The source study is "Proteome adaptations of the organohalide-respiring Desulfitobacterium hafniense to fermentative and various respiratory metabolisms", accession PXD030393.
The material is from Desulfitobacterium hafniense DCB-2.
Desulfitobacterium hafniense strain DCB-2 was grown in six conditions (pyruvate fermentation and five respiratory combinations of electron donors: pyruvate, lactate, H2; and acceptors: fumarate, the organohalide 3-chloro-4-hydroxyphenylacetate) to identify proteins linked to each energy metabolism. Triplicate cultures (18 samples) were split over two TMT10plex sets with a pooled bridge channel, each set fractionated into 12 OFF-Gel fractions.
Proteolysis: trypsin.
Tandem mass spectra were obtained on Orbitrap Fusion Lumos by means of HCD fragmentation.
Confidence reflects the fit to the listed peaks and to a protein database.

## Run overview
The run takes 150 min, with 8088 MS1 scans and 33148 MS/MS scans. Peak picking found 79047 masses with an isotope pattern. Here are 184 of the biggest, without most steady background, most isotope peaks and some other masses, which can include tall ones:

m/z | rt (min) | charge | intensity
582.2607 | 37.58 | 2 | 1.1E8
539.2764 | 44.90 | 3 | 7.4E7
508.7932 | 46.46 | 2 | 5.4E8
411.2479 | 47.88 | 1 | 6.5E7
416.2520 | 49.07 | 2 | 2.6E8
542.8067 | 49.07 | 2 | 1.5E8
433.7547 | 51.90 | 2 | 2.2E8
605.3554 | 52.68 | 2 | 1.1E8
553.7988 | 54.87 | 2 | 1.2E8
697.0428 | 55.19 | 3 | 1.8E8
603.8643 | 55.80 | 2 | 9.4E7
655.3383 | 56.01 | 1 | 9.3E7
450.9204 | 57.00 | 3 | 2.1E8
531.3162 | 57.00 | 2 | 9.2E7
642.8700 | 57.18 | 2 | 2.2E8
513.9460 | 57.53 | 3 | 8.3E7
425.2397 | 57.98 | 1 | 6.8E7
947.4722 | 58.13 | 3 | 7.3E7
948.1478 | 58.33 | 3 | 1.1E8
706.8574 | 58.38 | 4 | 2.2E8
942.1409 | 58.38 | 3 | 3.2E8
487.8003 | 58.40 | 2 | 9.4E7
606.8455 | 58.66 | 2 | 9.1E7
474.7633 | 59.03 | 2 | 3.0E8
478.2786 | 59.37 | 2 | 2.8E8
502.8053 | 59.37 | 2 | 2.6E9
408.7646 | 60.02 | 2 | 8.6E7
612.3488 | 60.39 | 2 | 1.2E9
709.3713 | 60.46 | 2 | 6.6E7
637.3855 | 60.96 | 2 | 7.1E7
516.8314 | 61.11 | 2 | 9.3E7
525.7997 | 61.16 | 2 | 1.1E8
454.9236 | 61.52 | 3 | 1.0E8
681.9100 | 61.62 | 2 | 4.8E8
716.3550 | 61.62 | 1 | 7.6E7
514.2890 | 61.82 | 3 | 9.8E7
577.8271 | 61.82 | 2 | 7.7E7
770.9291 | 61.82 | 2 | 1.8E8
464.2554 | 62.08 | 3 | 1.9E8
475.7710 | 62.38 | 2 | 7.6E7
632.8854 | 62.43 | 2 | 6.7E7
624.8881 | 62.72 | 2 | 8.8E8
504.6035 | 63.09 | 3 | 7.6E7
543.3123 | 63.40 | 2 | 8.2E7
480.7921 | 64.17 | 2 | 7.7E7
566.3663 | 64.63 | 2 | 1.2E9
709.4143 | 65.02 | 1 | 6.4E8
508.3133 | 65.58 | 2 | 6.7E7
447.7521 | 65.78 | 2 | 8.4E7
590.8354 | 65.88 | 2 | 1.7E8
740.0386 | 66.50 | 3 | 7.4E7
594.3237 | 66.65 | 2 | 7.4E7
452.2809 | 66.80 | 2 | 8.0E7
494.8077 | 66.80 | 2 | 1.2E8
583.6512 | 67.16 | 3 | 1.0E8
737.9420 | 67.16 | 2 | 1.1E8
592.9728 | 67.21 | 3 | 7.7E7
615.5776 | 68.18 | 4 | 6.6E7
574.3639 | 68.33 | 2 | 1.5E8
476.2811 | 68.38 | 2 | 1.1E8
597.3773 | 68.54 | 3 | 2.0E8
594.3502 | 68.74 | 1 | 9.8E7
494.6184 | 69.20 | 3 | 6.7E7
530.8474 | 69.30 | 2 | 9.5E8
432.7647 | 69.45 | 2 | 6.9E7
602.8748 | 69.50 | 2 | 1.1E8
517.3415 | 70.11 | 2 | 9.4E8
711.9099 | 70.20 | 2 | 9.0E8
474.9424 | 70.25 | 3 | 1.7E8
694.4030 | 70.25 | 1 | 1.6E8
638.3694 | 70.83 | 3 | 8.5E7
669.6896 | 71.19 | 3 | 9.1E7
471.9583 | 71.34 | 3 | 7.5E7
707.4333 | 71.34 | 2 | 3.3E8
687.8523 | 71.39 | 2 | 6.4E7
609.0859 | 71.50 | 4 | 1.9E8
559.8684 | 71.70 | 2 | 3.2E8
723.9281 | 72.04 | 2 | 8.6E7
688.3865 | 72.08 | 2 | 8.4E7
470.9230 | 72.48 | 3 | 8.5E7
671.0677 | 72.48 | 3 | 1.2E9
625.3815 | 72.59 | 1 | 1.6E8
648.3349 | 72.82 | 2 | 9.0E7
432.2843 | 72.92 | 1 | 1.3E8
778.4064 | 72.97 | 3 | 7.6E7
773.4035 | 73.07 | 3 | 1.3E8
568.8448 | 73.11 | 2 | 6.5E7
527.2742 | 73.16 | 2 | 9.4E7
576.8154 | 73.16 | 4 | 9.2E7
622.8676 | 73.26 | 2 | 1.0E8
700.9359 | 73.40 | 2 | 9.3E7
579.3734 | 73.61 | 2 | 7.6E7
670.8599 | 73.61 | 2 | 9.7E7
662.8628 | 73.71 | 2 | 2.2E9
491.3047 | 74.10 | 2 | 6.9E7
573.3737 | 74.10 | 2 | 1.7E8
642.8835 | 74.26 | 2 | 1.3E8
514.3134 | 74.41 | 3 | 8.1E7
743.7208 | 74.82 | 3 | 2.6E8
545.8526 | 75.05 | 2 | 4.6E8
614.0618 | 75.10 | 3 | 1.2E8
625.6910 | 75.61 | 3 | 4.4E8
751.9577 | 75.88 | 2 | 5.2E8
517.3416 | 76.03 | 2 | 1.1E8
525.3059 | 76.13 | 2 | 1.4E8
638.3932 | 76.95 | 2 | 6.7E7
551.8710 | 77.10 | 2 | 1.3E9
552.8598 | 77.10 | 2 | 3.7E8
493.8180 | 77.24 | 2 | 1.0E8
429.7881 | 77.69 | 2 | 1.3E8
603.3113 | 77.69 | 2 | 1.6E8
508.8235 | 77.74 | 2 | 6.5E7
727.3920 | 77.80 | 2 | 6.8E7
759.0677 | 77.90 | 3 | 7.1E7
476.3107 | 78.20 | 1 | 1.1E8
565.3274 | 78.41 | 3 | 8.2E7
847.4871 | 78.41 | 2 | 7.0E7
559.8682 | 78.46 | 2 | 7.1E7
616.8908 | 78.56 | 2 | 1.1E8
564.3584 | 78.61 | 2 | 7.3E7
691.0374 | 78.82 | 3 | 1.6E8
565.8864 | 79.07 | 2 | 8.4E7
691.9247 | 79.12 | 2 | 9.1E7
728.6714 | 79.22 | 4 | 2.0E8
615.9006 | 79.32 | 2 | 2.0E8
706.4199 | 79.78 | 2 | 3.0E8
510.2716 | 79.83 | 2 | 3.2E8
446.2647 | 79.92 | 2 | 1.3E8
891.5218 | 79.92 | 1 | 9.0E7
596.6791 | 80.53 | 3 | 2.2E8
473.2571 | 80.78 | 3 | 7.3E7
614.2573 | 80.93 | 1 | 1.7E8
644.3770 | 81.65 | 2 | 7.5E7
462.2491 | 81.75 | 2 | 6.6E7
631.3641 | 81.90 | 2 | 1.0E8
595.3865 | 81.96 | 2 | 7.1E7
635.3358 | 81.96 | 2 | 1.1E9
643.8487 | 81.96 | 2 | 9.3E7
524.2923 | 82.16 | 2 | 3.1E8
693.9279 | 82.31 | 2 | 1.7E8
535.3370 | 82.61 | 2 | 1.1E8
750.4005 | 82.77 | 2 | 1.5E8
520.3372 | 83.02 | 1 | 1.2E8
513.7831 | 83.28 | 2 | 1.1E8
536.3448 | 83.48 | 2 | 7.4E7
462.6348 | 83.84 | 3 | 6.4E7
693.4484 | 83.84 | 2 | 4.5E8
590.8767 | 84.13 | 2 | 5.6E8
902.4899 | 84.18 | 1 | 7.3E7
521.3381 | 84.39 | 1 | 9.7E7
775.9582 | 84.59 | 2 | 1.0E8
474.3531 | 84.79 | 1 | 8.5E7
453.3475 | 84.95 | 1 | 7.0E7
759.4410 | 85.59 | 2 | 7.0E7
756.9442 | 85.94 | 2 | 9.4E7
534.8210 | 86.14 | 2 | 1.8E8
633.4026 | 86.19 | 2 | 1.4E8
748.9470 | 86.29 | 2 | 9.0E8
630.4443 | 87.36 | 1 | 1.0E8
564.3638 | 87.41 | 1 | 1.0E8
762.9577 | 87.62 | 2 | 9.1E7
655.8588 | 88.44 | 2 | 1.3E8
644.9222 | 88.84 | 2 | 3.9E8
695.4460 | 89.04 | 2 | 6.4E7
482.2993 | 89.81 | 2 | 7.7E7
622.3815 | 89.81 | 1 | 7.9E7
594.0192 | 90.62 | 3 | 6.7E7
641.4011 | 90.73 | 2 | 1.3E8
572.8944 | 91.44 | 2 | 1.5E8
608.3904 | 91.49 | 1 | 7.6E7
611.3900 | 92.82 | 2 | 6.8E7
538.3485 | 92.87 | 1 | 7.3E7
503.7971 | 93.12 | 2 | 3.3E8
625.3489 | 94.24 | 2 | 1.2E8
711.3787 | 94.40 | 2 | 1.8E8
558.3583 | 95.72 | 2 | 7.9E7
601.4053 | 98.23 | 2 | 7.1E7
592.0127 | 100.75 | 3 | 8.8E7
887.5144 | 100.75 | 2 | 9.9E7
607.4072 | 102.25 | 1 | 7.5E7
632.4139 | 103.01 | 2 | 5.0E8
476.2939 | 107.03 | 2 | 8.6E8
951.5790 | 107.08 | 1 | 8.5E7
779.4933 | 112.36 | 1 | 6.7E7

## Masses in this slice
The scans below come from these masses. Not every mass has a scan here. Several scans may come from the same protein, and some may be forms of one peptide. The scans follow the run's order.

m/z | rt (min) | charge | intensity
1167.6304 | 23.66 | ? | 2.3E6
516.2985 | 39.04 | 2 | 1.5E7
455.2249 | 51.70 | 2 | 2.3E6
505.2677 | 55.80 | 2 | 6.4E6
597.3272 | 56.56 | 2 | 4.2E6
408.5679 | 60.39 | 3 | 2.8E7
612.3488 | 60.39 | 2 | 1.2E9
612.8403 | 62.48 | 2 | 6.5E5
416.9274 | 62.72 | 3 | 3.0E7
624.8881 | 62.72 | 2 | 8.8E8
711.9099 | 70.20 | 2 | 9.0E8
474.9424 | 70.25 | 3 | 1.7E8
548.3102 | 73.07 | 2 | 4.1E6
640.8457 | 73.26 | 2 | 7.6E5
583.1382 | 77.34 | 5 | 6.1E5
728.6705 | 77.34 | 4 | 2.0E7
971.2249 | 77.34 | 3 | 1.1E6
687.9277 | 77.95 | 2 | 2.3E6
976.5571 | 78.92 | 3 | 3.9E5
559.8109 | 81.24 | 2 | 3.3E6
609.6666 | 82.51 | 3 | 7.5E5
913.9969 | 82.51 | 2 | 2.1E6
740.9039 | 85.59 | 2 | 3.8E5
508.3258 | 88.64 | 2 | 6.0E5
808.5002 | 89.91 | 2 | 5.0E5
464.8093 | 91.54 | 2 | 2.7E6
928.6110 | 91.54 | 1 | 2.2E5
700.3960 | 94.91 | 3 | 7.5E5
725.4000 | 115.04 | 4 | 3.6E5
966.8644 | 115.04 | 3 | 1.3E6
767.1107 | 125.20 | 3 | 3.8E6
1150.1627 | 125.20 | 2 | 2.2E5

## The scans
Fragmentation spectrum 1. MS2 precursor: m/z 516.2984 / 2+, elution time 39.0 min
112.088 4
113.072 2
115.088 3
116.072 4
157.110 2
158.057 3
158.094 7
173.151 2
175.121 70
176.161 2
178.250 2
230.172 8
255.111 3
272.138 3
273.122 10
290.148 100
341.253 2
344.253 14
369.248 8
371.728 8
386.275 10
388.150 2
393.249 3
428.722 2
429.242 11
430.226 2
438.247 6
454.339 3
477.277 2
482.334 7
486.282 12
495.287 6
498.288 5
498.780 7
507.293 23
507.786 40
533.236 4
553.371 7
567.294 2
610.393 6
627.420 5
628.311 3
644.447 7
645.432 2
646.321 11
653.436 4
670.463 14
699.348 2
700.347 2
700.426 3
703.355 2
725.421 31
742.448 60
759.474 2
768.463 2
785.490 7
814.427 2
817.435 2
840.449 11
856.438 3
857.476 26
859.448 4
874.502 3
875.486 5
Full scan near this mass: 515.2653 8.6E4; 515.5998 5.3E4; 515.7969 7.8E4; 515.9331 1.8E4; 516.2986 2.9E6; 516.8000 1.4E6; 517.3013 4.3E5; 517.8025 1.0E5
Peptide call: (tmt)-RLAGDDR (almost certain)
Protein: Putative cell wall binding repeat 2-containing protein (Dhaf_4483, B8FWI6)
Peak assignments:
ion	m/z
y_1	175.121
y_2	290.148
y_5	533.236
y_6	646.321
b_1	386.275
b_4	627.420
b_5	742.448
b_5 2+	371.728
b_6	857.476
b_6 2+	429.242
y_1-H2O	157.110
y_1-NH3	158.094
y_2-H2O	272.138
y_2-NH3	273.122
y_3-NH3	388.150
y_6-H2O	628.311
b_2-NH3	482.334
b_3-NH3	553.371
b_4-NH3	610.393
b_5-NH3	725.421
b_6-NH3	840.449
prec-H2O 2+	507.293
prec-NH3 2+	507.786
imm. R-NH3	112.088
intact tag	230.172

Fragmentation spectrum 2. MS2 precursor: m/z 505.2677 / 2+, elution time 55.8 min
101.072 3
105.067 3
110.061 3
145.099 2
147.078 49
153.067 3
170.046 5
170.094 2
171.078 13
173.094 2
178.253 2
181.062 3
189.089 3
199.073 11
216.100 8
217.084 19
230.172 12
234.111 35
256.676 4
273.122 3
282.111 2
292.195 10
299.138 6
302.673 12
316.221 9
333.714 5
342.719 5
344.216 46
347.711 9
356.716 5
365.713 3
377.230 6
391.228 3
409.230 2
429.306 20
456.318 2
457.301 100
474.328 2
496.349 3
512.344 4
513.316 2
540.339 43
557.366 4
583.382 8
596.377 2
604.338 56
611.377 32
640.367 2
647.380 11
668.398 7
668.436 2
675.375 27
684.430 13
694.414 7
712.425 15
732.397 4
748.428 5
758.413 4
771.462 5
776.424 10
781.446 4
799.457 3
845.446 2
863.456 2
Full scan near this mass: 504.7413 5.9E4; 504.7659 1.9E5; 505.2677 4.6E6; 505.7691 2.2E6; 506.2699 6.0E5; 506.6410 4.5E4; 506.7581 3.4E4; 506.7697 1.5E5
Peptide call: (tmt)-NLM(ox)ATSQ (almost certain)
Protein: Putative cell wall binding repeat 2-containing protein (Dhaf_4483, B8FWI6)
Peak assignments:
ion	m/z
y_1	147.078
y_2	234.111
b_1	344.216
b_2	457.301
b_3	604.338
b_4	675.375
b_5	776.424
b_6	863.456
y_2-H2O	216.100
y_2-NH3	217.084
b_3-CH4SO	540.339
b_4-CH4SO	611.377
b_5-CH4SO	712.425
b_5-H2O	758.413
b_6-CH4SO	799.457
b_6-H2O	845.446
a_1	316.221
a_2	429.306
a_4	647.380
a_5	748.428
int(AT-CO)	145.099
int(TS-H2O)	171.078
int(AT)	173.094
int(TS)	189.089
imm. Q	101.072
intact tag	230.172

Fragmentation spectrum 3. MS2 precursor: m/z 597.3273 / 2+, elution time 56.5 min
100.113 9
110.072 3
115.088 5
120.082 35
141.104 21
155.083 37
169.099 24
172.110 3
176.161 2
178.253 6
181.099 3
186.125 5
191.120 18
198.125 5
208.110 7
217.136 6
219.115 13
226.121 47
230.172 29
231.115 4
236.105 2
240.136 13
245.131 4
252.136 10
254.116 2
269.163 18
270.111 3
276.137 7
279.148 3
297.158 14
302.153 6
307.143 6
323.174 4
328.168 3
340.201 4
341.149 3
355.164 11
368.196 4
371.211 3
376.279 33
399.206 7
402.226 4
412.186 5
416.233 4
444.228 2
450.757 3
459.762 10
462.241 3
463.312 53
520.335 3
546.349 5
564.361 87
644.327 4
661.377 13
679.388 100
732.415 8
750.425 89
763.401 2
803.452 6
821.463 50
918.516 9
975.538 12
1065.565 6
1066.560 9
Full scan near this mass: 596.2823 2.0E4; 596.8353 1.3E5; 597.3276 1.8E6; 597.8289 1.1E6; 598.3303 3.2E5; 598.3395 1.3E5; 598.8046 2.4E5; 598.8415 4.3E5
Peptide call: FAGPAADTSK(tmt) (almost certain)
Protein: Putative cell wall binding repeat 2-containing protein (Dhaf_4483, B8FWI6)
Peak assignments:
ion	m/z
y_1	376.279
y_2	463.312
y_3	564.361
y_4	679.388
y_5	750.425
y_6	821.463
y_7	918.516
y_7 2+	459.762
y_8	975.538
b_2	219.115
b_3	276.137
b_5	444.228
y_3-H2O	546.349
y_4-H2O	661.377
y_5-H2O	732.415
y_6-H2O	803.452
y_6-H2O 2+	402.226
y_7-H2O 2+	450.757
a_2	191.120
a_5	416.233
int(PA-CO)	141.104
int(GP)	155.083
int(PA)	169.099
int(AGP)	226.121
int(PAA)	240.136
int(AGPA)	297.158
int(PAAD)	355.164
imm. F	120.082
intact tag	230.172

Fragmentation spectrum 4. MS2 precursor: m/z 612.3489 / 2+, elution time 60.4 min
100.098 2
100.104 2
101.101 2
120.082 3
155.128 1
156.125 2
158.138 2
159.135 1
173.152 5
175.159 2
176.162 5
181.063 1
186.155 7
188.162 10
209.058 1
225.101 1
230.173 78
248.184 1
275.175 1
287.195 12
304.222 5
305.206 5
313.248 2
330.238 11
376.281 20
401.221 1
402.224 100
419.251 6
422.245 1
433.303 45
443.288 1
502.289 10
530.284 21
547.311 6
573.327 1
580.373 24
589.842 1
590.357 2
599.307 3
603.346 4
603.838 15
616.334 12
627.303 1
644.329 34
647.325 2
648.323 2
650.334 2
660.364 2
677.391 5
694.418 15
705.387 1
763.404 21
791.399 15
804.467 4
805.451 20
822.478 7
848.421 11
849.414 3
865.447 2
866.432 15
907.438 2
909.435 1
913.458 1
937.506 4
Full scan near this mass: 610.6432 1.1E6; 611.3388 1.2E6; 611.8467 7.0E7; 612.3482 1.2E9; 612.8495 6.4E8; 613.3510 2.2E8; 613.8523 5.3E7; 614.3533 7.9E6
Peptide call: (tmt)-GDQNFGK(tmt) (almost certain)
Protein: Putative cell wall binding repeat 2-containing protein (Dhaf_4483, B8FWI6)
Peak assignments:
ion	m/z
y_1	376.281
y_2	433.303
y_3	580.373
y_4	694.418
y_5	822.478
y_6	937.506
b_1	287.195
b_2	402.224
b_3	530.284
b_4	644.329
b_5	791.399
b_6	848.421
y_4-NH3	677.391
y_5-NH3	805.451
b_4-NH3	627.303
a_3	502.289
a_4	616.334
a_5	763.404
prec-H2O 2+	603.346
prec-NH3 2+	603.838
imm. F	120.082
intact tag	230.173

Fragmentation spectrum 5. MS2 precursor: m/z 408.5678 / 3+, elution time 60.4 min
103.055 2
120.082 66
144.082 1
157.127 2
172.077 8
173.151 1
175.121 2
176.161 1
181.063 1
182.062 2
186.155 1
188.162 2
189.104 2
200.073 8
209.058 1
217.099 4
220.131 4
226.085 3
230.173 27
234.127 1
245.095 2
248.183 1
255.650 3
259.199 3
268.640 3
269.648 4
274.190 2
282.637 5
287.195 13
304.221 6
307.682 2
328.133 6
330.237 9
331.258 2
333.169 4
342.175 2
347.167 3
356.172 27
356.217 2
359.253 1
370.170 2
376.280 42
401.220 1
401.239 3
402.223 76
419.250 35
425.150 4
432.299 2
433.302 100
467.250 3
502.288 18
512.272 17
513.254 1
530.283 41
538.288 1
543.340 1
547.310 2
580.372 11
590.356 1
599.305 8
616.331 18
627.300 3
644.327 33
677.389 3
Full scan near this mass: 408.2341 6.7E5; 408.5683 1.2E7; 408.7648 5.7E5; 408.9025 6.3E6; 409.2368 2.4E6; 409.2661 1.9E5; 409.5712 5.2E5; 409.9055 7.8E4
The same neutral mass as scan 4, in a different charge state and at about the same time. Shared peaks include scan 4's b_1, b_2, b_3, b_4, y_1, y_2 and y_3.
Peptide call: (tmt)-GDQNFGK(tmt) (almost certain)
Protein: Putative cell wall binding repeat 2-containing protein (Dhaf_4483, B8FWI6)
Peak assignments:
ion	m/z
y_1	376.280
y_2	433.302
y_3	580.372
b_1	287.195
b_2	402.223
b_3	530.283
b_4	644.327
y_1-NH3	359.253
y_4-NH3	677.389
b_3-H2O	512.272
b_3-NH3	513.254
b_4-NH3	627.300
a_1	259.199
a_3	502.288
a_4	616.331
imm. F	120.082
intact tag	230.173

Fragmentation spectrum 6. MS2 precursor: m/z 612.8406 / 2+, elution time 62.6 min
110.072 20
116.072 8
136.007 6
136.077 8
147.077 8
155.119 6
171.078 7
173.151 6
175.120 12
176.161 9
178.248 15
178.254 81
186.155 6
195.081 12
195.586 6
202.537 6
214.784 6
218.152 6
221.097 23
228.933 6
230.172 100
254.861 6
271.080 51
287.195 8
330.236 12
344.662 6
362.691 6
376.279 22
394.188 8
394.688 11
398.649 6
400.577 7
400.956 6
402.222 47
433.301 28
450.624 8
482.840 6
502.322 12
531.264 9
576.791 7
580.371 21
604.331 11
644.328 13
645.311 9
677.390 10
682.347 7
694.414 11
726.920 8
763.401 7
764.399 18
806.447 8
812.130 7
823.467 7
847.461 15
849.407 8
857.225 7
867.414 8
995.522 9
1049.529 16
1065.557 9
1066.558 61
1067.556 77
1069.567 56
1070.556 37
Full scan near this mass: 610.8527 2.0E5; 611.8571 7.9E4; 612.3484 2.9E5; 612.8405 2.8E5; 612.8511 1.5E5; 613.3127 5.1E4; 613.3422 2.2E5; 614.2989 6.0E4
Against scan 4, the neutral mass is about 0.98 Da heavier. The peaks in common include scan 4's b_1, b_2, y_1, y_2, y_3 and y_4. Moved by the same mass: scan 4's b_3 to 531.264, b_4 to 645.311, b_6 to 849.407, y_5 to 823.467.
Peptide call: (tmt)-GDQ(deam)NFGK(tmt) (almost certain)
Protein: Putative cell wall binding repeat 2-containing protein (Dhaf_4483, B8FWI6)
Peak assignments:
ion	m/z
y_1	376.279
y_2	433.301
y_3	580.371
y_4	694.414
y_5	823.467
b_1	287.195
b_2	402.222
b_3	531.264
b_4	645.311
b_6	849.407
y_4-NH3	677.390
prec-NH3 2+	604.331
intact tag	230.172

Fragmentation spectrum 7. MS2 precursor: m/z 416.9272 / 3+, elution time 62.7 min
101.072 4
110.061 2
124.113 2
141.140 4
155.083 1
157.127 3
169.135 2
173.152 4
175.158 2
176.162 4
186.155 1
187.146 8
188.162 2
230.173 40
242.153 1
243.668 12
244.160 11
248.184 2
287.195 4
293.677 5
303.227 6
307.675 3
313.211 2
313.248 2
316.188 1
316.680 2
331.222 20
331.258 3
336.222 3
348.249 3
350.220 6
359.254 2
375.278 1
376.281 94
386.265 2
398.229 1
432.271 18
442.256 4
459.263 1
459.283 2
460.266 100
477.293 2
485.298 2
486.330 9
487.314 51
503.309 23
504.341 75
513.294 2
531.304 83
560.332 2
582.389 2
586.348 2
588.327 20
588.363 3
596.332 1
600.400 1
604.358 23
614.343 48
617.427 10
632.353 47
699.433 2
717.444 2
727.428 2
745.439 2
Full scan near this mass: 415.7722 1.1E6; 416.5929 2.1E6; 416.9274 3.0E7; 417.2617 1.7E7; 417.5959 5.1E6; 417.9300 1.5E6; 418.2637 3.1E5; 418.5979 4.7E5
Peptide call: (tmt)-TEATLQK(tmt) (almost certain)
Protein: Putative cell wall binding repeat 2-containing protein (Dhaf_4483, B8FWI6)
Peak assignments:
ion	m/z
y_1	376.281
y_2	504.341
y_3	617.427
b_1	331.222
b_2	460.266
b_3	531.304
b_4	632.353
b_5	745.439
y_1-NH3	359.254
y_2-H2O	486.330
y_2-NH3	487.314
y_2-NH3 2+	244.160
y_3-NH3	600.400
b_2-H2O	442.256
b_3-H2O	513.294
b_4-H2O	614.343
b_5-H2O	727.428
a_1	303.227
a_2	432.271
a_3	503.309
a_4	604.358
a_5	717.444
int(LQ)	242.153
imm. Q	101.072
intact tag	230.173

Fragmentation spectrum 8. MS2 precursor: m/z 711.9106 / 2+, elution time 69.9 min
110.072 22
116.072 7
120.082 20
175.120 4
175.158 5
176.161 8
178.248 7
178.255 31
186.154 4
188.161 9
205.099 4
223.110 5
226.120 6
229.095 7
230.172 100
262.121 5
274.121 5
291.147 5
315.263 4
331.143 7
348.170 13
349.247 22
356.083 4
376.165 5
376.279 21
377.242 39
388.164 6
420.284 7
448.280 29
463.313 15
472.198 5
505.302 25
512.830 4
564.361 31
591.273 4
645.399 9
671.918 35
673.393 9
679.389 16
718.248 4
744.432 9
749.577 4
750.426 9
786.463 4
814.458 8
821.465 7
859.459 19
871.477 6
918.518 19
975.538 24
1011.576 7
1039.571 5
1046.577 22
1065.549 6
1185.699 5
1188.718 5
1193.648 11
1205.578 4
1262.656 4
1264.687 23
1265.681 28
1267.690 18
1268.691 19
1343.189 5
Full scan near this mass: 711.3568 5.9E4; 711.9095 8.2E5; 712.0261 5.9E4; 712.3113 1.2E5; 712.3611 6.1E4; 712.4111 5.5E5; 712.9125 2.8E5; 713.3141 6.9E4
Against scan 3, the neutral mass is about 229.17 Da heavier. The peaks in common include scan 3's y_1, y_2, y_3, y_4, y_5, y_6, y_7 and y_8. Moved by the same mass: that scan's b_2 to 448.280, b_3 to 505.302, b_5 to 673.393.
Peptide call: (tmt)-FAGPAADTSK(tmt) (almost certain)
Protein: Putative cell wall binding repeat 2-containing protein (Dhaf_4483, B8FWI6)
Peak assignments:
ion	m/z
y_1	376.279
y_2	463.313
y_3	564.361
y_4	679.389
y_5	750.426
y_6	821.465
y_7	918.518
y_8	975.538
y_9	1046.577
b_1	377.242
b_2	448.280
b_3	505.302
b_5	673.393
b_6	744.432
b_7	859.459
a_1	349.247
a_2	420.284
a_5	645.399
int(AGP)	226.120
imm. F	120.082
intact tag	230.172

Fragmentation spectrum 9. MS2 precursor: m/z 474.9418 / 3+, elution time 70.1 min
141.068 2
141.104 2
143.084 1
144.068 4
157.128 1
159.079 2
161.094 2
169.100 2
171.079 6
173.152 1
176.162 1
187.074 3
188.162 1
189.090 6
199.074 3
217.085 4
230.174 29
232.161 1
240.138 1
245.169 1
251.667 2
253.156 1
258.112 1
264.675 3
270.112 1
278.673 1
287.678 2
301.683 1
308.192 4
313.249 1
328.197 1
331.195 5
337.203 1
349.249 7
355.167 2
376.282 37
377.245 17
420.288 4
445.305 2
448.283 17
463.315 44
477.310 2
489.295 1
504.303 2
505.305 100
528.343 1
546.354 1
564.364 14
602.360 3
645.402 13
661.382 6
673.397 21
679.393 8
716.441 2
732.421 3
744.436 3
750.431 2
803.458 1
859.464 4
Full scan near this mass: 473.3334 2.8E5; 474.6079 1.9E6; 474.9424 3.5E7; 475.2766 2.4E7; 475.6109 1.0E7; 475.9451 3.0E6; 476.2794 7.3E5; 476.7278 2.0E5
Same neutral mass as scan 8, in a different charge state and at about the same time. Recurring here: that scan's b_5, b_6, b_7, y_1, y_2, y_3, y_4 and y_5.
Peptide call: (tmt)-FAGPAADTSK(tmt) (almost certain)
Protein: Putative cell wall binding repeat 2-containing protein (Dhaf_4483, B8FWI6)
Peak assignments:
ion	m/z
y_1	376.282
y_2	463.315
y_2 2+	232.161
y_3	564.364
y_4	679.393
y_5	750.431
b_1	377.245
b_2	448.283
b_3	505.305
b_4	602.360
b_5	673.397
b_6	744.436
b_7	859.464
y_2-H2O	445.305
y_3-H2O	546.354
y_4-H2O	661.382
y_4-H2O 2+	331.195
y_5-H2O	732.421
y_6-H2O	803.458
a_1	349.249
a_2	420.288
a_3	477.310
a_5	645.402
a_6	716.441
int(PA-CO)	141.104
int(AA)	143.084
int(AD-CO)	159.079
int(TS-CO)	161.094
int(PA)	169.100
int(TS-H2O)	171.079
int(AD)	187.074
int(TS)	189.090
int(DT-H2O)	199.074
int(DT)	217.085
int(PAA)	240.138
int(AAD)	258.112
int(PAAD)	355.167
intact tag	230.174

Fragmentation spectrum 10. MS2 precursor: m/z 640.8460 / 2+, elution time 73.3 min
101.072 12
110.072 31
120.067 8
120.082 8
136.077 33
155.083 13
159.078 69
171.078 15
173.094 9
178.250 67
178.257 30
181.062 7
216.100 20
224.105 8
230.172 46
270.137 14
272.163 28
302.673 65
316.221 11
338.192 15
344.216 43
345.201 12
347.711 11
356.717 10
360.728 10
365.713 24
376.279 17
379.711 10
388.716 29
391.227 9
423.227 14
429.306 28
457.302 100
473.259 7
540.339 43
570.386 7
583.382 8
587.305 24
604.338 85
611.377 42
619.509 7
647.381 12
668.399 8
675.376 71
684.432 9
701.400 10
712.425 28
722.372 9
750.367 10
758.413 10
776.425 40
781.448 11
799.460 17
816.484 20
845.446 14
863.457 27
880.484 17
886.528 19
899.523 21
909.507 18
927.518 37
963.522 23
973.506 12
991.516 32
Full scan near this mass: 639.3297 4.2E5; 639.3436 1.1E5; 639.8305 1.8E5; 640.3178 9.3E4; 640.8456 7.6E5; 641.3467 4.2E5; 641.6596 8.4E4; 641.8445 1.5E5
Compared with scan 2, this peptide measures about 271.16 Da heavier. Shared peaks include scan 2's b_1, b_2, b_3, b_4, b_5 and b_6.
Peptide call: (tmt)-NLM(ox)ATSQIGT (almost certain)
Protein: Putative cell wall binding repeat 2-containing protein (Dhaf_4483, B8FWI6)
Peak assignments:
ion	m/z
y_1	120.067
b_1	344.216
b_2	457.302
b_3	604.338
b_4	675.376
b_5	776.425
b_6	863.457
b_7	991.516
y_2-H2O	159.078
y_3-H2O	272.163
b_3-CH4SO	540.339
b_4-CH4SO	611.377
b_5-CH4SO	712.425
b_5-H2O	758.413
b_6-CH4SO	799.460
b_6-H2O	845.446
b_7-CH4SO	927.518
b_7-H2O	973.506
a_1	316.221
a_2	429.306
a_4	647.381
a_7	963.522
imm. Q	101.072
intact tag	230.172

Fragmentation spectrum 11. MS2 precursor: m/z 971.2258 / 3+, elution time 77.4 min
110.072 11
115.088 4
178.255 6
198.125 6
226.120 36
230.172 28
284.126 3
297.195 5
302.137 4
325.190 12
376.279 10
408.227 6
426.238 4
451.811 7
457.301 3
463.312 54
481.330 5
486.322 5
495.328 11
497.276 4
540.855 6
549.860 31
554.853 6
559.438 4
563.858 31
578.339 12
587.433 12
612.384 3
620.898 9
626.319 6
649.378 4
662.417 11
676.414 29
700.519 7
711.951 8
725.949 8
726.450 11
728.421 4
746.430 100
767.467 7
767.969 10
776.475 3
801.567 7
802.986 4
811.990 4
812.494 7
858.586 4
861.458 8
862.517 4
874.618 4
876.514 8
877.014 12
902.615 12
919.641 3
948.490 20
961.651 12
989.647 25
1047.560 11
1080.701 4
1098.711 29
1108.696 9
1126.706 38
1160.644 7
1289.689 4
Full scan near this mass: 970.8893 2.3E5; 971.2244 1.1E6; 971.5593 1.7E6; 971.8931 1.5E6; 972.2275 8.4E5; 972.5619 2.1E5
Peptide call: (tmt)-K(tmt)LTTSHPQVTAELVSDPADSK(tmt) (almost certain)
Protein: Putative cell wall binding repeat 2-containing protein (Dhaf_4483, B8FWI6)
Peak assignments:
ion	m/z
y_1	376.279
y_2	463.312
y_3	578.339
y_4	649.378
y_4 2+	325.190
y_5	746.430
y_6	861.458
y_7	948.490
y_8	1047.560
y_9	1160.644
y_10	1289.689
b_1	587.433
b_2	700.519
b_3	801.567
b_4	902.615
b_4 2+	451.811
b_5	989.647
b_5 2+	495.328
b_6	1126.706
b_6 2+	563.858
b_7 2+	612.384
b_8 2+	676.414
b_9 2+	725.949
b_10 2+	776.475
b_11 2+	811.990
b_12 2+	876.514
y_5-H2O	728.421
b_5-H2O 2+	486.322
b_6-H2O	1108.696
b_6-H2O 2+	554.853
b_10-H2O 2+	767.467
b_11-H2O 2+	802.986
a_1	559.438
a_4	874.618
a_5	961.651
a_6	1098.711
int(PQ-CO)	198.125
int(PQ)	226.120
int(DPA)	284.126
int(TAE)	302.137
int(PQVT)	426.238
int(PQVTA)	497.276
int(PQVTAE)	626.319
imm. H	110.072
intact tag	230.172
b_9 2+ isotope	726.450
b_10-H2O 2+ isotope	767.969
b_11 2+ isotope	812.494
b_12 2+ isotope	877.014

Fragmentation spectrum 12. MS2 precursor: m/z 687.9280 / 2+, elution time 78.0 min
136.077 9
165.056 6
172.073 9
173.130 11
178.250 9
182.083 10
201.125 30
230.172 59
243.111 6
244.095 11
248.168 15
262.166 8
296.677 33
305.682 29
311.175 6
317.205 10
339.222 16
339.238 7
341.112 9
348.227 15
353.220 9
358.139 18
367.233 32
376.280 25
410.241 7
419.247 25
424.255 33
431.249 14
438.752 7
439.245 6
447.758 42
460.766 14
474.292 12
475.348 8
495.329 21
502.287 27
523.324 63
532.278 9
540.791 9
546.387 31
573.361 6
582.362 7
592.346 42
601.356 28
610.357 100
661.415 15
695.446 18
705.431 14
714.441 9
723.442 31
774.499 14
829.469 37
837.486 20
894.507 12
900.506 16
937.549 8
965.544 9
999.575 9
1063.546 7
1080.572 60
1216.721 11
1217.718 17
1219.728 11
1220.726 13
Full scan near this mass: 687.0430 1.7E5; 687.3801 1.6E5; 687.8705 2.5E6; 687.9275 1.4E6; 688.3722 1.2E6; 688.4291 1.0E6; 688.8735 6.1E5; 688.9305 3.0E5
Peptide call: (tmt)-SNAVIDAVK(tmt) (almost certain)
Protein: Putative cell wall binding repeat 2-containing protein (Dhaf_4483, B8FWI6)
Peak assignments:
ion	m/z
y_1	376.280
y_2	475.348
y_3	546.387
y_4	661.415
y_5	774.499
b_1	317.205
b_2	431.249
b_3	502.287
b_4	601.356
b_5	714.441
b_6	829.469
b_7	900.506
b_8	999.575
a_3	474.292
a_4	573.361
intact tag	230.172

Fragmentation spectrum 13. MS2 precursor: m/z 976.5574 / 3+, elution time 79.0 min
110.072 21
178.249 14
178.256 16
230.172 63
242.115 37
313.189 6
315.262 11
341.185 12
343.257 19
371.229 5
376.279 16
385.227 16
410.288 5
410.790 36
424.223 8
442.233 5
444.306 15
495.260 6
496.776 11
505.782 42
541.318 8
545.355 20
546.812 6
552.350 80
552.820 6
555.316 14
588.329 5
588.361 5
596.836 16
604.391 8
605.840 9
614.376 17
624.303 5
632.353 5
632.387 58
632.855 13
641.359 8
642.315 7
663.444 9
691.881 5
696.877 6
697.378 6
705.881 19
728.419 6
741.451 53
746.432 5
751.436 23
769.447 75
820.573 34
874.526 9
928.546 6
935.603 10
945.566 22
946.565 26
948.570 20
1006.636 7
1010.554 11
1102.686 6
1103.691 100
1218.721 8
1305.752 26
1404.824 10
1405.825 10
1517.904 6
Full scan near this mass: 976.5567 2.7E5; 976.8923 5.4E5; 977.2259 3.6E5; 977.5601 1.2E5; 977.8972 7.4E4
Peptide call: (tmt)-LTTSHP(ox)QVTAELVSDPADSK(tmt)K(tmt) (more likely than not)
Protein: Putative cell wall binding repeat 2-containing protein (Dhaf_4483, B8FWI6), if the peptide is right
Peak assignments:
ion	m/z
y_1	376.279
y_3	820.573
y_3 2+	410.790
y_4	935.603
y_5	1006.636
y_6	1103.691
y_6 2+	552.350
y_7	1218.721
y_8	1305.752
y_9	1404.824
y_10	1517.904
b_1	343.257
b_2	444.306
b_3	545.355
b_4	632.387
b_5	769.447
b_5 2+	385.227
b_7	1010.554
b_7 2+	505.782
b_8 2+	555.316
b_9 2+	605.840
b_10 2+	641.359
b_11 2+	705.881
b_4-H2O	614.376
b_5-H2O	751.436
b_7-H2O 2+	496.776
b_9-H2O 2+	596.836
b_10-H2O 2+	632.353
b_11-H2O 2+	696.877
a_1	315.262
a_4	604.391
a_5	741.451
int(P(ox)Q)	242.115
int(P(ox)QV)	341.185
int(P(ox)QVT)	442.233
int(P(ox)QVTAE)	642.315
int(PADSK(tmt))	728.419
imm. H	110.072
intact tag	230.172
b_11-H2O 2+ isotope	697.378
y_9 isotope	1405.825

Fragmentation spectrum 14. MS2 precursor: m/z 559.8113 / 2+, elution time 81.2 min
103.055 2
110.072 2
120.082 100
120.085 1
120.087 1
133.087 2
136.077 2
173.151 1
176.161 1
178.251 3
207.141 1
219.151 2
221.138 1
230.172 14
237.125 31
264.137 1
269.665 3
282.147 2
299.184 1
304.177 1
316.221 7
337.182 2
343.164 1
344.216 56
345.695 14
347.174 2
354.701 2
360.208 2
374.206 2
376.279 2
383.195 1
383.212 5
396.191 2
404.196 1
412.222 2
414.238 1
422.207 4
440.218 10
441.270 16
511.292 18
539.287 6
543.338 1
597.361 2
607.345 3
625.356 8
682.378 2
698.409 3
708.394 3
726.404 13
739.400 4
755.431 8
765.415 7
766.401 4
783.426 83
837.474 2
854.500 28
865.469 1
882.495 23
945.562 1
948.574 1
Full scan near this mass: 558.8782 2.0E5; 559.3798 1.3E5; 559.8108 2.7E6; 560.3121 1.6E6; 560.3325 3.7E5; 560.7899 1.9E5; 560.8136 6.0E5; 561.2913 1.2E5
Peptide call: (tmt)-NPPSTGVFA (almost certain)
Protein: Putative cell wall binding repeat 2-containing protein (Dhaf_4483, B8FWI6)
Peak assignments:
ion	m/z
y_2	237.125
b_1	344.216
b_2	441.270
b_4	625.356
b_5	726.404
b_6	783.426
b_7	882.495
b_4-H2O	607.345
b_5-H2O	708.394
b_6-H2O	765.415
b_6-NH3	766.401
b_7-NH3	865.469
a_1	316.221
a_4	597.361
a_5	698.409
a_6	755.431
a_7	854.500
int(PPS-H2O)	264.137
int(PPS)	282.147
int(PSTG)	343.164
int(PPST)	383.195
int(PPSTG)	440.218
int(PPSTGV)	539.287
imm. F	120.082
intact tag	230.172

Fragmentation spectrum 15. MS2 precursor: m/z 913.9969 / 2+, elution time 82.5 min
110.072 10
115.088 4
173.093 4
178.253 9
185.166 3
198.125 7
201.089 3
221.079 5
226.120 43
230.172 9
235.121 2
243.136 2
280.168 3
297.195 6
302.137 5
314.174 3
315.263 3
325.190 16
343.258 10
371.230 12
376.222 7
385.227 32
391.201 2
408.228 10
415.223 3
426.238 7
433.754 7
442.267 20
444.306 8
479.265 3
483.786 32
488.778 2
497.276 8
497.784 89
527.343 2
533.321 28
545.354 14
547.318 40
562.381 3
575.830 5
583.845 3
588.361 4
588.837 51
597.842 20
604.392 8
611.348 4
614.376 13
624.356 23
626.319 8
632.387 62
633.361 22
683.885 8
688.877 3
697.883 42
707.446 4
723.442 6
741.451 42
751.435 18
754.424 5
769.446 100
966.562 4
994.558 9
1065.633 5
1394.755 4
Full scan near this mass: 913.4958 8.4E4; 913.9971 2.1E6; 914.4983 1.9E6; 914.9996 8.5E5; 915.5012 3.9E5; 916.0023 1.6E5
Peptide call: (tmt)-LTTSHPQVTAELVSD (almost certain)
Protein: Putative cell wall binding repeat 2-containing protein (Dhaf_4483, B8FWI6)
Peak assignments:
ion	m/z
y_2	221.079
b_1	343.258
b_2	444.306
b_3	545.354
b_4	632.387
b_5	769.446
b_7	994.558
b_7 2+	497.784
b_8 2+	547.318
b_9 2+	597.842
b_10 2+	633.361
b_11	1394.755
b_11 2+	697.883
b_12 2+	754.424
y_3-H2O	302.137
y_4-H2O	415.223
b_3-H2O	527.343
b_4-H2O	614.376
b_5-H2O	751.435
b_7-H2O 2+	488.778
b_9-H2O 2+	588.837
b_10-H2O 2+	624.356
b_11-H2O 2+	688.877
a_1	315.263
a_4	604.392
a_5	741.451
a_7	966.562
int(TA)	173.093
int(PQ-CO)	198.125
int(AE)	201.089
int(PQ)	226.120
int(HP)	235.121
int(EL)	243.136
int(AEL)	314.174
int(PQV)	325.190
int(PQVT)	426.238
int(PQVTA)	497.276
int(PQVTAE)	626.319
imm. H	110.072
intact tag	230.172

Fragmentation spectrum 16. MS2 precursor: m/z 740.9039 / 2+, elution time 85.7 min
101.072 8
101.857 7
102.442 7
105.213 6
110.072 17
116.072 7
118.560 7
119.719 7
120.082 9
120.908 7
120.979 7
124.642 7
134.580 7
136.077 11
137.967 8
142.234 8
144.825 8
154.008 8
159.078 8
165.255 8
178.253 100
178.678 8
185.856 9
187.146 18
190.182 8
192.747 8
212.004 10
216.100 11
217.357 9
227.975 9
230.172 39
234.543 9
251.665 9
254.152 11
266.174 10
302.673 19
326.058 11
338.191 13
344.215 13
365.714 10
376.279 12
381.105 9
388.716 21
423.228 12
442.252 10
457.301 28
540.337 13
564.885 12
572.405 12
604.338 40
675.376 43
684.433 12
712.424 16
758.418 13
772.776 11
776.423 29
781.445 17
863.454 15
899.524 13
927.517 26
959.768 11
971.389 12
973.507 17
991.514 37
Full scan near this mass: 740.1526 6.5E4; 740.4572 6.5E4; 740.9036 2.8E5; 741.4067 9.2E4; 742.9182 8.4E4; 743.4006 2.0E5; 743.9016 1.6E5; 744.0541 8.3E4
Compared with scan 10, the neutral mass is about 200.12 Da heavier. Shared peaks include that scan's b_1, b_2, b_3, b_4, b_5, b_6 and b_7.
Peptide call: (tmt)-NLM(ox)ATSQIGTLS (almost certain)
Protein: Putative cell wall binding repeat 2-containing protein (Dhaf_4483, B8FWI6)
Peak assignments:
ion	m/z
b_1	344.215
b_2	457.301
b_3	604.338
b_4	675.376
b_5	776.423
b_6	863.454
b_7	991.514
b_3-CH4SO	540.337
b_5-CH4SO	712.424
b_5-H2O	758.418
b_7-CH4SO	927.517
b_7-H2O	973.507
imm. Q	101.072
intact tag	230.172

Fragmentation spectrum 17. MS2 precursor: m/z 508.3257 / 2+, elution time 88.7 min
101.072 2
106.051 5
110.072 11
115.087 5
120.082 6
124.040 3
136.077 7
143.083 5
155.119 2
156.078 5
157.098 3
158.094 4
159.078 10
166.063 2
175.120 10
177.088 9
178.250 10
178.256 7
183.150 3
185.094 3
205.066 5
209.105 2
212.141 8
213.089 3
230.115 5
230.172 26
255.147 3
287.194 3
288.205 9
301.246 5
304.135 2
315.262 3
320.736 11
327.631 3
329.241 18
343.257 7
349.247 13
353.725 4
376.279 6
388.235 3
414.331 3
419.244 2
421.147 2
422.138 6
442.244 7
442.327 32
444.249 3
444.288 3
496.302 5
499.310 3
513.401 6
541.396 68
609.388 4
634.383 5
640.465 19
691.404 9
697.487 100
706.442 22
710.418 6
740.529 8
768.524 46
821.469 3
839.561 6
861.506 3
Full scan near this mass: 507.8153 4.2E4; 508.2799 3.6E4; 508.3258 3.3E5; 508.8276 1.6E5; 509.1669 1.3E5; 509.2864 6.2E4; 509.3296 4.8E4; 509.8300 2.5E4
Peptide call: (tmt)-VIVVGAAAS (almost certain)
Protein: Putative cell wall binding repeat 2-containing protein (Dhaf_4483, B8FWI6)
Peak assignments:
ion	m/z
y_1	106.051
y_2	177.088
b_1	329.241
b_2	442.327
b_3	541.396
b_4	640.465
b_5	697.487
b_6	768.524
b_7	839.561
y_2-H2O	159.078
y_3-H2O	230.115
a_1	301.246
a_2	414.331
a_3	513.401
a_6	740.529
int(AA-CO)	115.087
int(AA)	143.083
int(VG)	157.098
intact tag	230.172

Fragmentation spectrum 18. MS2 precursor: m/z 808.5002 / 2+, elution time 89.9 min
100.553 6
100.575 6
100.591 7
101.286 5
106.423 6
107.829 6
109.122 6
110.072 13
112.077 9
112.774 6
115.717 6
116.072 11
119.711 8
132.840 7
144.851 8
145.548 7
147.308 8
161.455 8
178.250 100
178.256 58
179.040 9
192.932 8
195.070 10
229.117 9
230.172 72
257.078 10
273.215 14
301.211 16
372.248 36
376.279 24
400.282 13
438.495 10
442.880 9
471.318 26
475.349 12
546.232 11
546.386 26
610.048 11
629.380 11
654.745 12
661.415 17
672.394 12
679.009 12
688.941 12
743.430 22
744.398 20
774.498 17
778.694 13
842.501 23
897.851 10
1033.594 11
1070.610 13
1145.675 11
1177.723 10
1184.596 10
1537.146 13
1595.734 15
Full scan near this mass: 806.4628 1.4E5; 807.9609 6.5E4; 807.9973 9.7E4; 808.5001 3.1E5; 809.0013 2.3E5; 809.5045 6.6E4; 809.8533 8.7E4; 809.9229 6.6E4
Relative to scan 12, this peptide measures about 241.14 Da heavier. Recurring here: that scan's y_1, y_2, y_3, y_4 and y_5. Shifted by that mass: that scan's b_2 to 672.394 (b_5 here), b_3 to 743.430 (b_6 here), b_4 to 842.501 (b_7 here), b_6 to 1070.610 (b_9 here).
Peptide call: (tmt)-AAVSNAVIDAVK(tmt) (almost certain)
Protein: Putative cell wall binding repeat 2-containing protein (Dhaf_4483, B8FWI6)
Peak assignments:
ion	m/z
y_1	376.279
y_2	475.349
y_3	546.386
y_4	661.415
y_5	774.498
y_9	1145.675
b_1	301.211
b_2	372.248
b_3	471.318
b_5	672.394
b_6	743.430
b_7	842.501
b_9	1070.610
a_1	273.215
intact tag	230.172

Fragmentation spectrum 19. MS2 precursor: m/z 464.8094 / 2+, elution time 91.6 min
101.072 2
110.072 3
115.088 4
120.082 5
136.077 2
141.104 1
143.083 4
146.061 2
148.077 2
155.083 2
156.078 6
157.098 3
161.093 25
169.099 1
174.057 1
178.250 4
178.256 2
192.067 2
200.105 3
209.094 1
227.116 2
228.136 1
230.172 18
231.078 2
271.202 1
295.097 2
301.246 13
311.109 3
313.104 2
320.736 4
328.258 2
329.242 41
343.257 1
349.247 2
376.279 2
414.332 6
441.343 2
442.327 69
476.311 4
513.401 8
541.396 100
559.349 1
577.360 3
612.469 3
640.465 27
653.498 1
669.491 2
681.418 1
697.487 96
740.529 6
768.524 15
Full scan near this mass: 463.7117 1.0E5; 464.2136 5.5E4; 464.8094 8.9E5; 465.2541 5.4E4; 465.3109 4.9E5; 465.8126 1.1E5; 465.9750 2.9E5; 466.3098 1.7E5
Compared with scan 17, the neutral mass is about 87.03 Da lighter. The peaks in common include scan 17's b_1, b_2, b_3, b_4, b_5 and b_6.
Peptide call: (tmt)-VIVVGAAA (almost certain)
Protein: Putative cell wall binding repeat 2-containing protein (Dhaf_4483, B8FWI6)
Peak assignments:
ion	m/z
y_2	161.093
b_1	329.242
b_2	442.327
b_3	541.396
b_4	640.465
b_5	697.487
b_6	768.524
y_2-H2O	143.083
a_1	301.246
a_2	414.332
a_3	513.401
a_4	612.469
a_5	669.491
a_6	740.529
int(VG)	157.098
int(GAA)	200.105
int(VGA)	228.136
intact tag	230.172

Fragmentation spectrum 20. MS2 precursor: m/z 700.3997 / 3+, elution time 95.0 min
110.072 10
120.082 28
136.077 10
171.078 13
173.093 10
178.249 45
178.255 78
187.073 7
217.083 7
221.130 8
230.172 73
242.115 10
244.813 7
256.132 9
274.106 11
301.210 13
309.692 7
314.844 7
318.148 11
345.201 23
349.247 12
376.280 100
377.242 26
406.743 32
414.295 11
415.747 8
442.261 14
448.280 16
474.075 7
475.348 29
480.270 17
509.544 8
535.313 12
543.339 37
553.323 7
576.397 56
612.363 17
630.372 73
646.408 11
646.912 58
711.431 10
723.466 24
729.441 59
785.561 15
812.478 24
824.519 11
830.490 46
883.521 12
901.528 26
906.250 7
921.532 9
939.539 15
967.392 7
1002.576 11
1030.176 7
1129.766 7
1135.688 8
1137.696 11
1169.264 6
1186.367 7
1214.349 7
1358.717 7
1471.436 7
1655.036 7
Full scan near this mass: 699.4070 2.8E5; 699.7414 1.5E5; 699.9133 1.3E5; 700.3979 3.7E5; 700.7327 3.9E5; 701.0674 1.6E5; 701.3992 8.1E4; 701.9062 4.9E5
Peptide call: (tmt)-ALESVTATSADTFTVK(tmt) (almost certain)
Protein: Putative cell wall binding repeat 2-containing protein (Dhaf_4483, B8FWI6)
Peak assignments:
ion	m/z
y_1	376.280
y_2	475.348
y_3	576.397
y_4	723.466
y_5	824.519
y_6	939.539
b_1	301.210
b_2	414.295
b_3	543.339
b_4	630.372
b_5	729.441
b_6	830.490
b_7	901.528
b_8	1002.576
y_6-H2O	921.532
b_4-H2O	612.363
b_5-H2O	711.431
b_6-H2O	812.478
b_7-H2O	883.521
b_12-H2O	1358.717
int(TA)	173.093
int(AD)	187.073
int(ES)	217.083
int(SAD)	274.106
imm. F	120.082
intact tag	230.172

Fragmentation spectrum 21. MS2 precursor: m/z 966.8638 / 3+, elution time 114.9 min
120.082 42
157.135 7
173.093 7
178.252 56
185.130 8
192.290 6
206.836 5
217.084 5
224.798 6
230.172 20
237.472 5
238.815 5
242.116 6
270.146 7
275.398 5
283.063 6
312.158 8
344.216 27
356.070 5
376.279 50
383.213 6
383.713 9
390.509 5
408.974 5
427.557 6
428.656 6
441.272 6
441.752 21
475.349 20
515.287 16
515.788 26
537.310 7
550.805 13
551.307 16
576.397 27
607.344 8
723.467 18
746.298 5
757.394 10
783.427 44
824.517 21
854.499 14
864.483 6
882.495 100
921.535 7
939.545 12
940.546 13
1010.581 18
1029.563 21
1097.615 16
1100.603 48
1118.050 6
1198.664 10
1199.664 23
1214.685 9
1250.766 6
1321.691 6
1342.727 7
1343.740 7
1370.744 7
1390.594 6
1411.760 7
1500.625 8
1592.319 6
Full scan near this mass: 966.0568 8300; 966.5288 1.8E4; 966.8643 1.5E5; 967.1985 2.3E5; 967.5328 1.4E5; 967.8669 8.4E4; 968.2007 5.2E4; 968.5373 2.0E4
Compared with scan 20, the neutral mass is about 799.39 Da heavier. Recurring here: scan 20's y_1, y_2, y_3, y_4, y_5 and y_6. Moved by the same mass: scan 20's b_1 to 1100.603 (b_9 here), b_3 to 1342.727 (b_11 here).
Peptide call: (tmt)-NPPSTGVFALESVTATSADTFTVK(tmt) (almost certain)
Protein: Putative cell wall binding repeat 2-containing protein (Dhaf_4483, B8FWI6)
Peak assignments:
ion	m/z
y_1	376.279
y_2	475.349
y_3	576.397
y_4	723.467
y_5	824.517
y_6	939.545
y_7	1010.581
y_8	1097.615
y_9	1198.664
y_11	1370.744
b_1	344.216
b_2	441.272
b_6	783.427
b_7	882.495
b_8	1029.563
b_9	1100.603
b_11	1342.727
y_6-H2O	921.535
b_4-H2O	607.344
b_7-H2O	864.483
b_12-H2O	1411.760
a_7	854.499
int(AL-CO)	157.135
int(TA)	173.093
int(AL)	185.130
int(ES)	217.084
imm. F	120.082
intact tag	230.172
y_6 isotope	940.546
b_11 isotope	1343.740

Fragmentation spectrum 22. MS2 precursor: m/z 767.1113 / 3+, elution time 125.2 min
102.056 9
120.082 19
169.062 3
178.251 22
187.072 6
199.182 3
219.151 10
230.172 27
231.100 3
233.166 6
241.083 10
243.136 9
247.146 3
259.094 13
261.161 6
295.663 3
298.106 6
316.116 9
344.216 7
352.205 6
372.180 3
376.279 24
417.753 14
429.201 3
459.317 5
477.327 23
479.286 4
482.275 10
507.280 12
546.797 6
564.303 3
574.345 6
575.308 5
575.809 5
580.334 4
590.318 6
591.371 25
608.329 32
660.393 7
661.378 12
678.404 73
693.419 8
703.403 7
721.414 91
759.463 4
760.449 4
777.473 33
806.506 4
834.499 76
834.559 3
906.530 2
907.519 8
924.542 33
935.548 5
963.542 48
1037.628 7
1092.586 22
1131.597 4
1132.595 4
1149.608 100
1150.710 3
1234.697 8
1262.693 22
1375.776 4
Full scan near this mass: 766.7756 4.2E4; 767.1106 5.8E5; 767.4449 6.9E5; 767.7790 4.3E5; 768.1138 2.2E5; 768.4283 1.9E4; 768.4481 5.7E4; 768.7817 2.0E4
Peptide call: (tmt)-NYTLLEEGLIFVSNTK(tmt) (almost certain)
Protein: Putative cell wall binding repeat 2-containing protein (Dhaf_4483, B8FWI6)
Peak assignments:
ion	m/z
y_1	376.279
y_2	477.327
y_3	591.371
y_4	678.404
y_5	777.473
y_6	924.542
y_7	1037.628
y_8	1150.710
b_1	344.216
b_2	507.280
b_3	608.329
b_4	721.414
b_5	834.499
b_6	963.542
b_7	1092.586
b_8	1149.608
b_9	1262.693
b_10	1375.776
y_2-H2O	459.317
y_3-NH3	574.345
y_4-H2O	660.393
y_4-NH3	661.378
y_5-H2O	759.463
y_5-NH3	760.449
y_6-H2O	906.530
y_6-NH3	907.519
b_3-H2O	590.318
b_4-H2O	703.403
b_8-H2O	1131.597
a_2	479.286
a_3	580.334
a_4	693.419
a_5	806.506
a_6	935.548
a_9	1234.697
int(EG-H2O)	169.062
int(EG)	187.072
int(FV-CO)	219.151
int(EE-CO)	231.100
int(IF-CO)	233.166
int(EE-H2O)	241.083
int(LE)	243.136
int(FV)	247.146
int(EE)	259.094
int(IF)	261.161
int(EEG-H2O)	298.106
int(EEG)	316.116
int(LEE)	372.180
int(LEEG)	429.201
imm. E	102.056
imm. F	120.082
intact tag	230.172
b_8-H2O isotope	1132.595

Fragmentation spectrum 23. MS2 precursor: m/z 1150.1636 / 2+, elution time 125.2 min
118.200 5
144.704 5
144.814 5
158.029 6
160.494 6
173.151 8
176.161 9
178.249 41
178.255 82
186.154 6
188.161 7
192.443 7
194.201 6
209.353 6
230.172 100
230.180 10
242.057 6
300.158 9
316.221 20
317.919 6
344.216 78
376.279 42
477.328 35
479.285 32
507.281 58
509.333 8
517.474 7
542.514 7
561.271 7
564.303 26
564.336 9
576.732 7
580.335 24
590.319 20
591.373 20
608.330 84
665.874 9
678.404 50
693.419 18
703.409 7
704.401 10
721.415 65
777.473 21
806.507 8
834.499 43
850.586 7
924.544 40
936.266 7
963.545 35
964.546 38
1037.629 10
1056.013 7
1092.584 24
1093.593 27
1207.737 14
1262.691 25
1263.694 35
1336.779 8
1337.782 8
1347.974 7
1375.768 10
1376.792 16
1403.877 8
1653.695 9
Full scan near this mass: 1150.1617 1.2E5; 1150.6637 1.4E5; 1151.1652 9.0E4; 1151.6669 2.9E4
Same neutral mass as scan 22, in a different charge state and at about the same time. Recurring here: that scan's b_10, y_1, y_2, y_3, y_4, y_5, y_6 and y_7.
Peptide call: (tmt)-NYTLLEEGLIFVSNTK(tmt) (almost certain)
Protein: Putative cell wall binding repeat 2-containing protein (Dhaf_4483, B8FWI6)
Peak assignments:
ion	m/z
y_1	376.279
y_2	477.328
y_3	591.373
y_4	678.404
y_5	777.473
y_6	924.544
y_7	1037.629
y_9	1207.737
y_10	1336.779
b_1	344.216
b_2	507.281
b_3	608.330
b_4	721.415
b_5	834.499
b_6	963.545
b_7	1092.584
b_9	1262.691
b_10	1375.768
b_3-H2O	590.319
b_4-H2O	703.409
a_1	316.221
a_2	479.285
a_3	580.335
a_4	693.419
a_5	806.507
int(EGL)	300.158
intact tag	230.172
b_6 isotope	964.546
b_7 isotope	1093.593
b_9 isotope	1263.694
y_10 isotope	1337.782

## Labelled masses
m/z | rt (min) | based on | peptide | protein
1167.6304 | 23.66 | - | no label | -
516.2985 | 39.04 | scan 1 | (tmt)-RLAGDDR | Putative cell wall binding repeat 2-containing protein (B8FWI6)
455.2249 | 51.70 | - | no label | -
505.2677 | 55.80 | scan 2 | (tmt)-NLM(ox)ATSQ | Putative cell wall binding repeat 2-containing protein (B8FWI6)
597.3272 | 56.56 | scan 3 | FAGPAADTSK(tmt) | Putative cell wall binding repeat 2-containing protein (B8FWI6)
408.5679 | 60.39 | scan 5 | (tmt)-GDQNFGK(tmt) | Putative cell wall binding repeat 2-containing protein (B8FWI6)
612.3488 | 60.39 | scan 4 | (tmt)-GDQNFGK(tmt) | Putative cell wall binding repeat 2-containing protein (B8FWI6)
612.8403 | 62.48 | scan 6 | (tmt)-GDQ(deam)NFGK(tmt) | Putative cell wall binding repeat 2-containing protein (B8FWI6)
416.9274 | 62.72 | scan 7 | (tmt)-TEATLQK(tmt) | Putative cell wall binding repeat 2-containing protein (B8FWI6)
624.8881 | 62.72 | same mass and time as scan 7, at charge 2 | (tmt)-TEATLQK(tmt) | Putative cell wall binding repeat 2-containing protein (B8FWI6)
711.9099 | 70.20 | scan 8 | (tmt)-FAGPAADTSK(tmt) | Putative cell wall binding repeat 2-containing protein (B8FWI6)
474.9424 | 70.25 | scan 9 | (tmt)-FAGPAADTSK(tmt) | Putative cell wall binding repeat 2-containing protein (B8FWI6)
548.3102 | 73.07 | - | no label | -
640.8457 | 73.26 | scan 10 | (tmt)-NLM(ox)ATSQIGT | Putative cell wall binding repeat 2-containing protein (B8FWI6)
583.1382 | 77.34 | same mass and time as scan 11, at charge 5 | (tmt)-K(tmt)LTTSHPQVTAELVSDPADSK(tmt) | Putative cell wall binding repeat 2-containing protein (B8FWI6)
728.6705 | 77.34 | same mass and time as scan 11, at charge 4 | (tmt)-K(tmt)LTTSHPQVTAELVSDPADSK(tmt) | Putative cell wall binding repeat 2-containing protein (B8FWI6)
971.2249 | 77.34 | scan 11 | (tmt)-K(tmt)LTTSHPQVTAELVSDPADSK(tmt) | Putative cell wall binding repeat 2-containing protein (B8FWI6)
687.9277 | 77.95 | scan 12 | (tmt)-SNAVIDAVK(tmt) | Putative cell wall binding repeat 2-containing protein (B8FWI6)
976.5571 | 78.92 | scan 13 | (tmt)-LTTSHP(ox)QVTAELVSDPADSK(tmt)K(tmt) (uncertain) | Putative cell wall binding repeat 2-containing protein (B8FWI6), if the peptide is right
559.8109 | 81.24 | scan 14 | (tmt)-NPPSTGVFA | Putative cell wall binding repeat 2-containing protein (B8FWI6)
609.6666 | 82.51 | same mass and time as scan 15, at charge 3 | (tmt)-LTTSHPQVTAELVSD | Putative cell wall binding repeat 2-containing protein (B8FWI6)
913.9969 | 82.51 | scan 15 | (tmt)-LTTSHPQVTAELVSD | Putative cell wall binding repeat 2-containing protein (B8FWI6)
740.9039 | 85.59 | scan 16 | (tmt)-NLM(ox)ATSQIGTLS | Putative cell wall binding repeat 2-containing protein (B8FWI6)
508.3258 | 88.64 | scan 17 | (tmt)-VIVVGAAAS | Putative cell wall binding repeat 2-containing protein (B8FWI6)
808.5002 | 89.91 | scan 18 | (tmt)-AAVSNAVIDAVK(tmt) | Putative cell wall binding repeat 2-containing protein (B8FWI6)
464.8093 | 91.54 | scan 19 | (tmt)-VIVVGAAA | Putative cell wall binding repeat 2-containing protein (B8FWI6)
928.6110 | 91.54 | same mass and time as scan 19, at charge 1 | (tmt)-VIVVGAAA | Putative cell wall binding repeat 2-containing protein (B8FWI6)
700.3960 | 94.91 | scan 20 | (tmt)-ALESVTATSADTFTVK(tmt) | Putative cell wall binding repeat 2-containing protein (B8FWI6)
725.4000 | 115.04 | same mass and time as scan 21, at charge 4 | (tmt)-NPPSTGVFALESVTATSADTFTVK(tmt) | Putative cell wall binding repeat 2-containing protein (B8FWI6)
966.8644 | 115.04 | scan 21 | (tmt)-NPPSTGVFALESVTATSADTFTVK(tmt) | Putative cell wall binding repeat 2-containing protein (B8FWI6)
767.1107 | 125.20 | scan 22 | (tmt)-NYTLLEEGLIFVSNTK(tmt) | Putative cell wall binding repeat 2-containing protein (B8FWI6)
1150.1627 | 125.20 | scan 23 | (tmt)-NYTLLEEGLIFVSNTK(tmt) | Putative cell wall binding repeat 2-containing protein (B8FWI6)

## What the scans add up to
- Scans 1, 2, 3, 4, 5, 6, 7, 8, 9, 10, 11, 12, 14, 15, 16, 17, 18, 19, 20, 21, 22 and 23: 17 peptides of Putative cell wall binding repeat 2-containing protein (Dhaf_4483, B8FWI6). These scans cover residues 108-116, 213-219, 291-336, 359-365, 494-505 and 541-583 of its 1135 residues. Scan 13 may belong here too.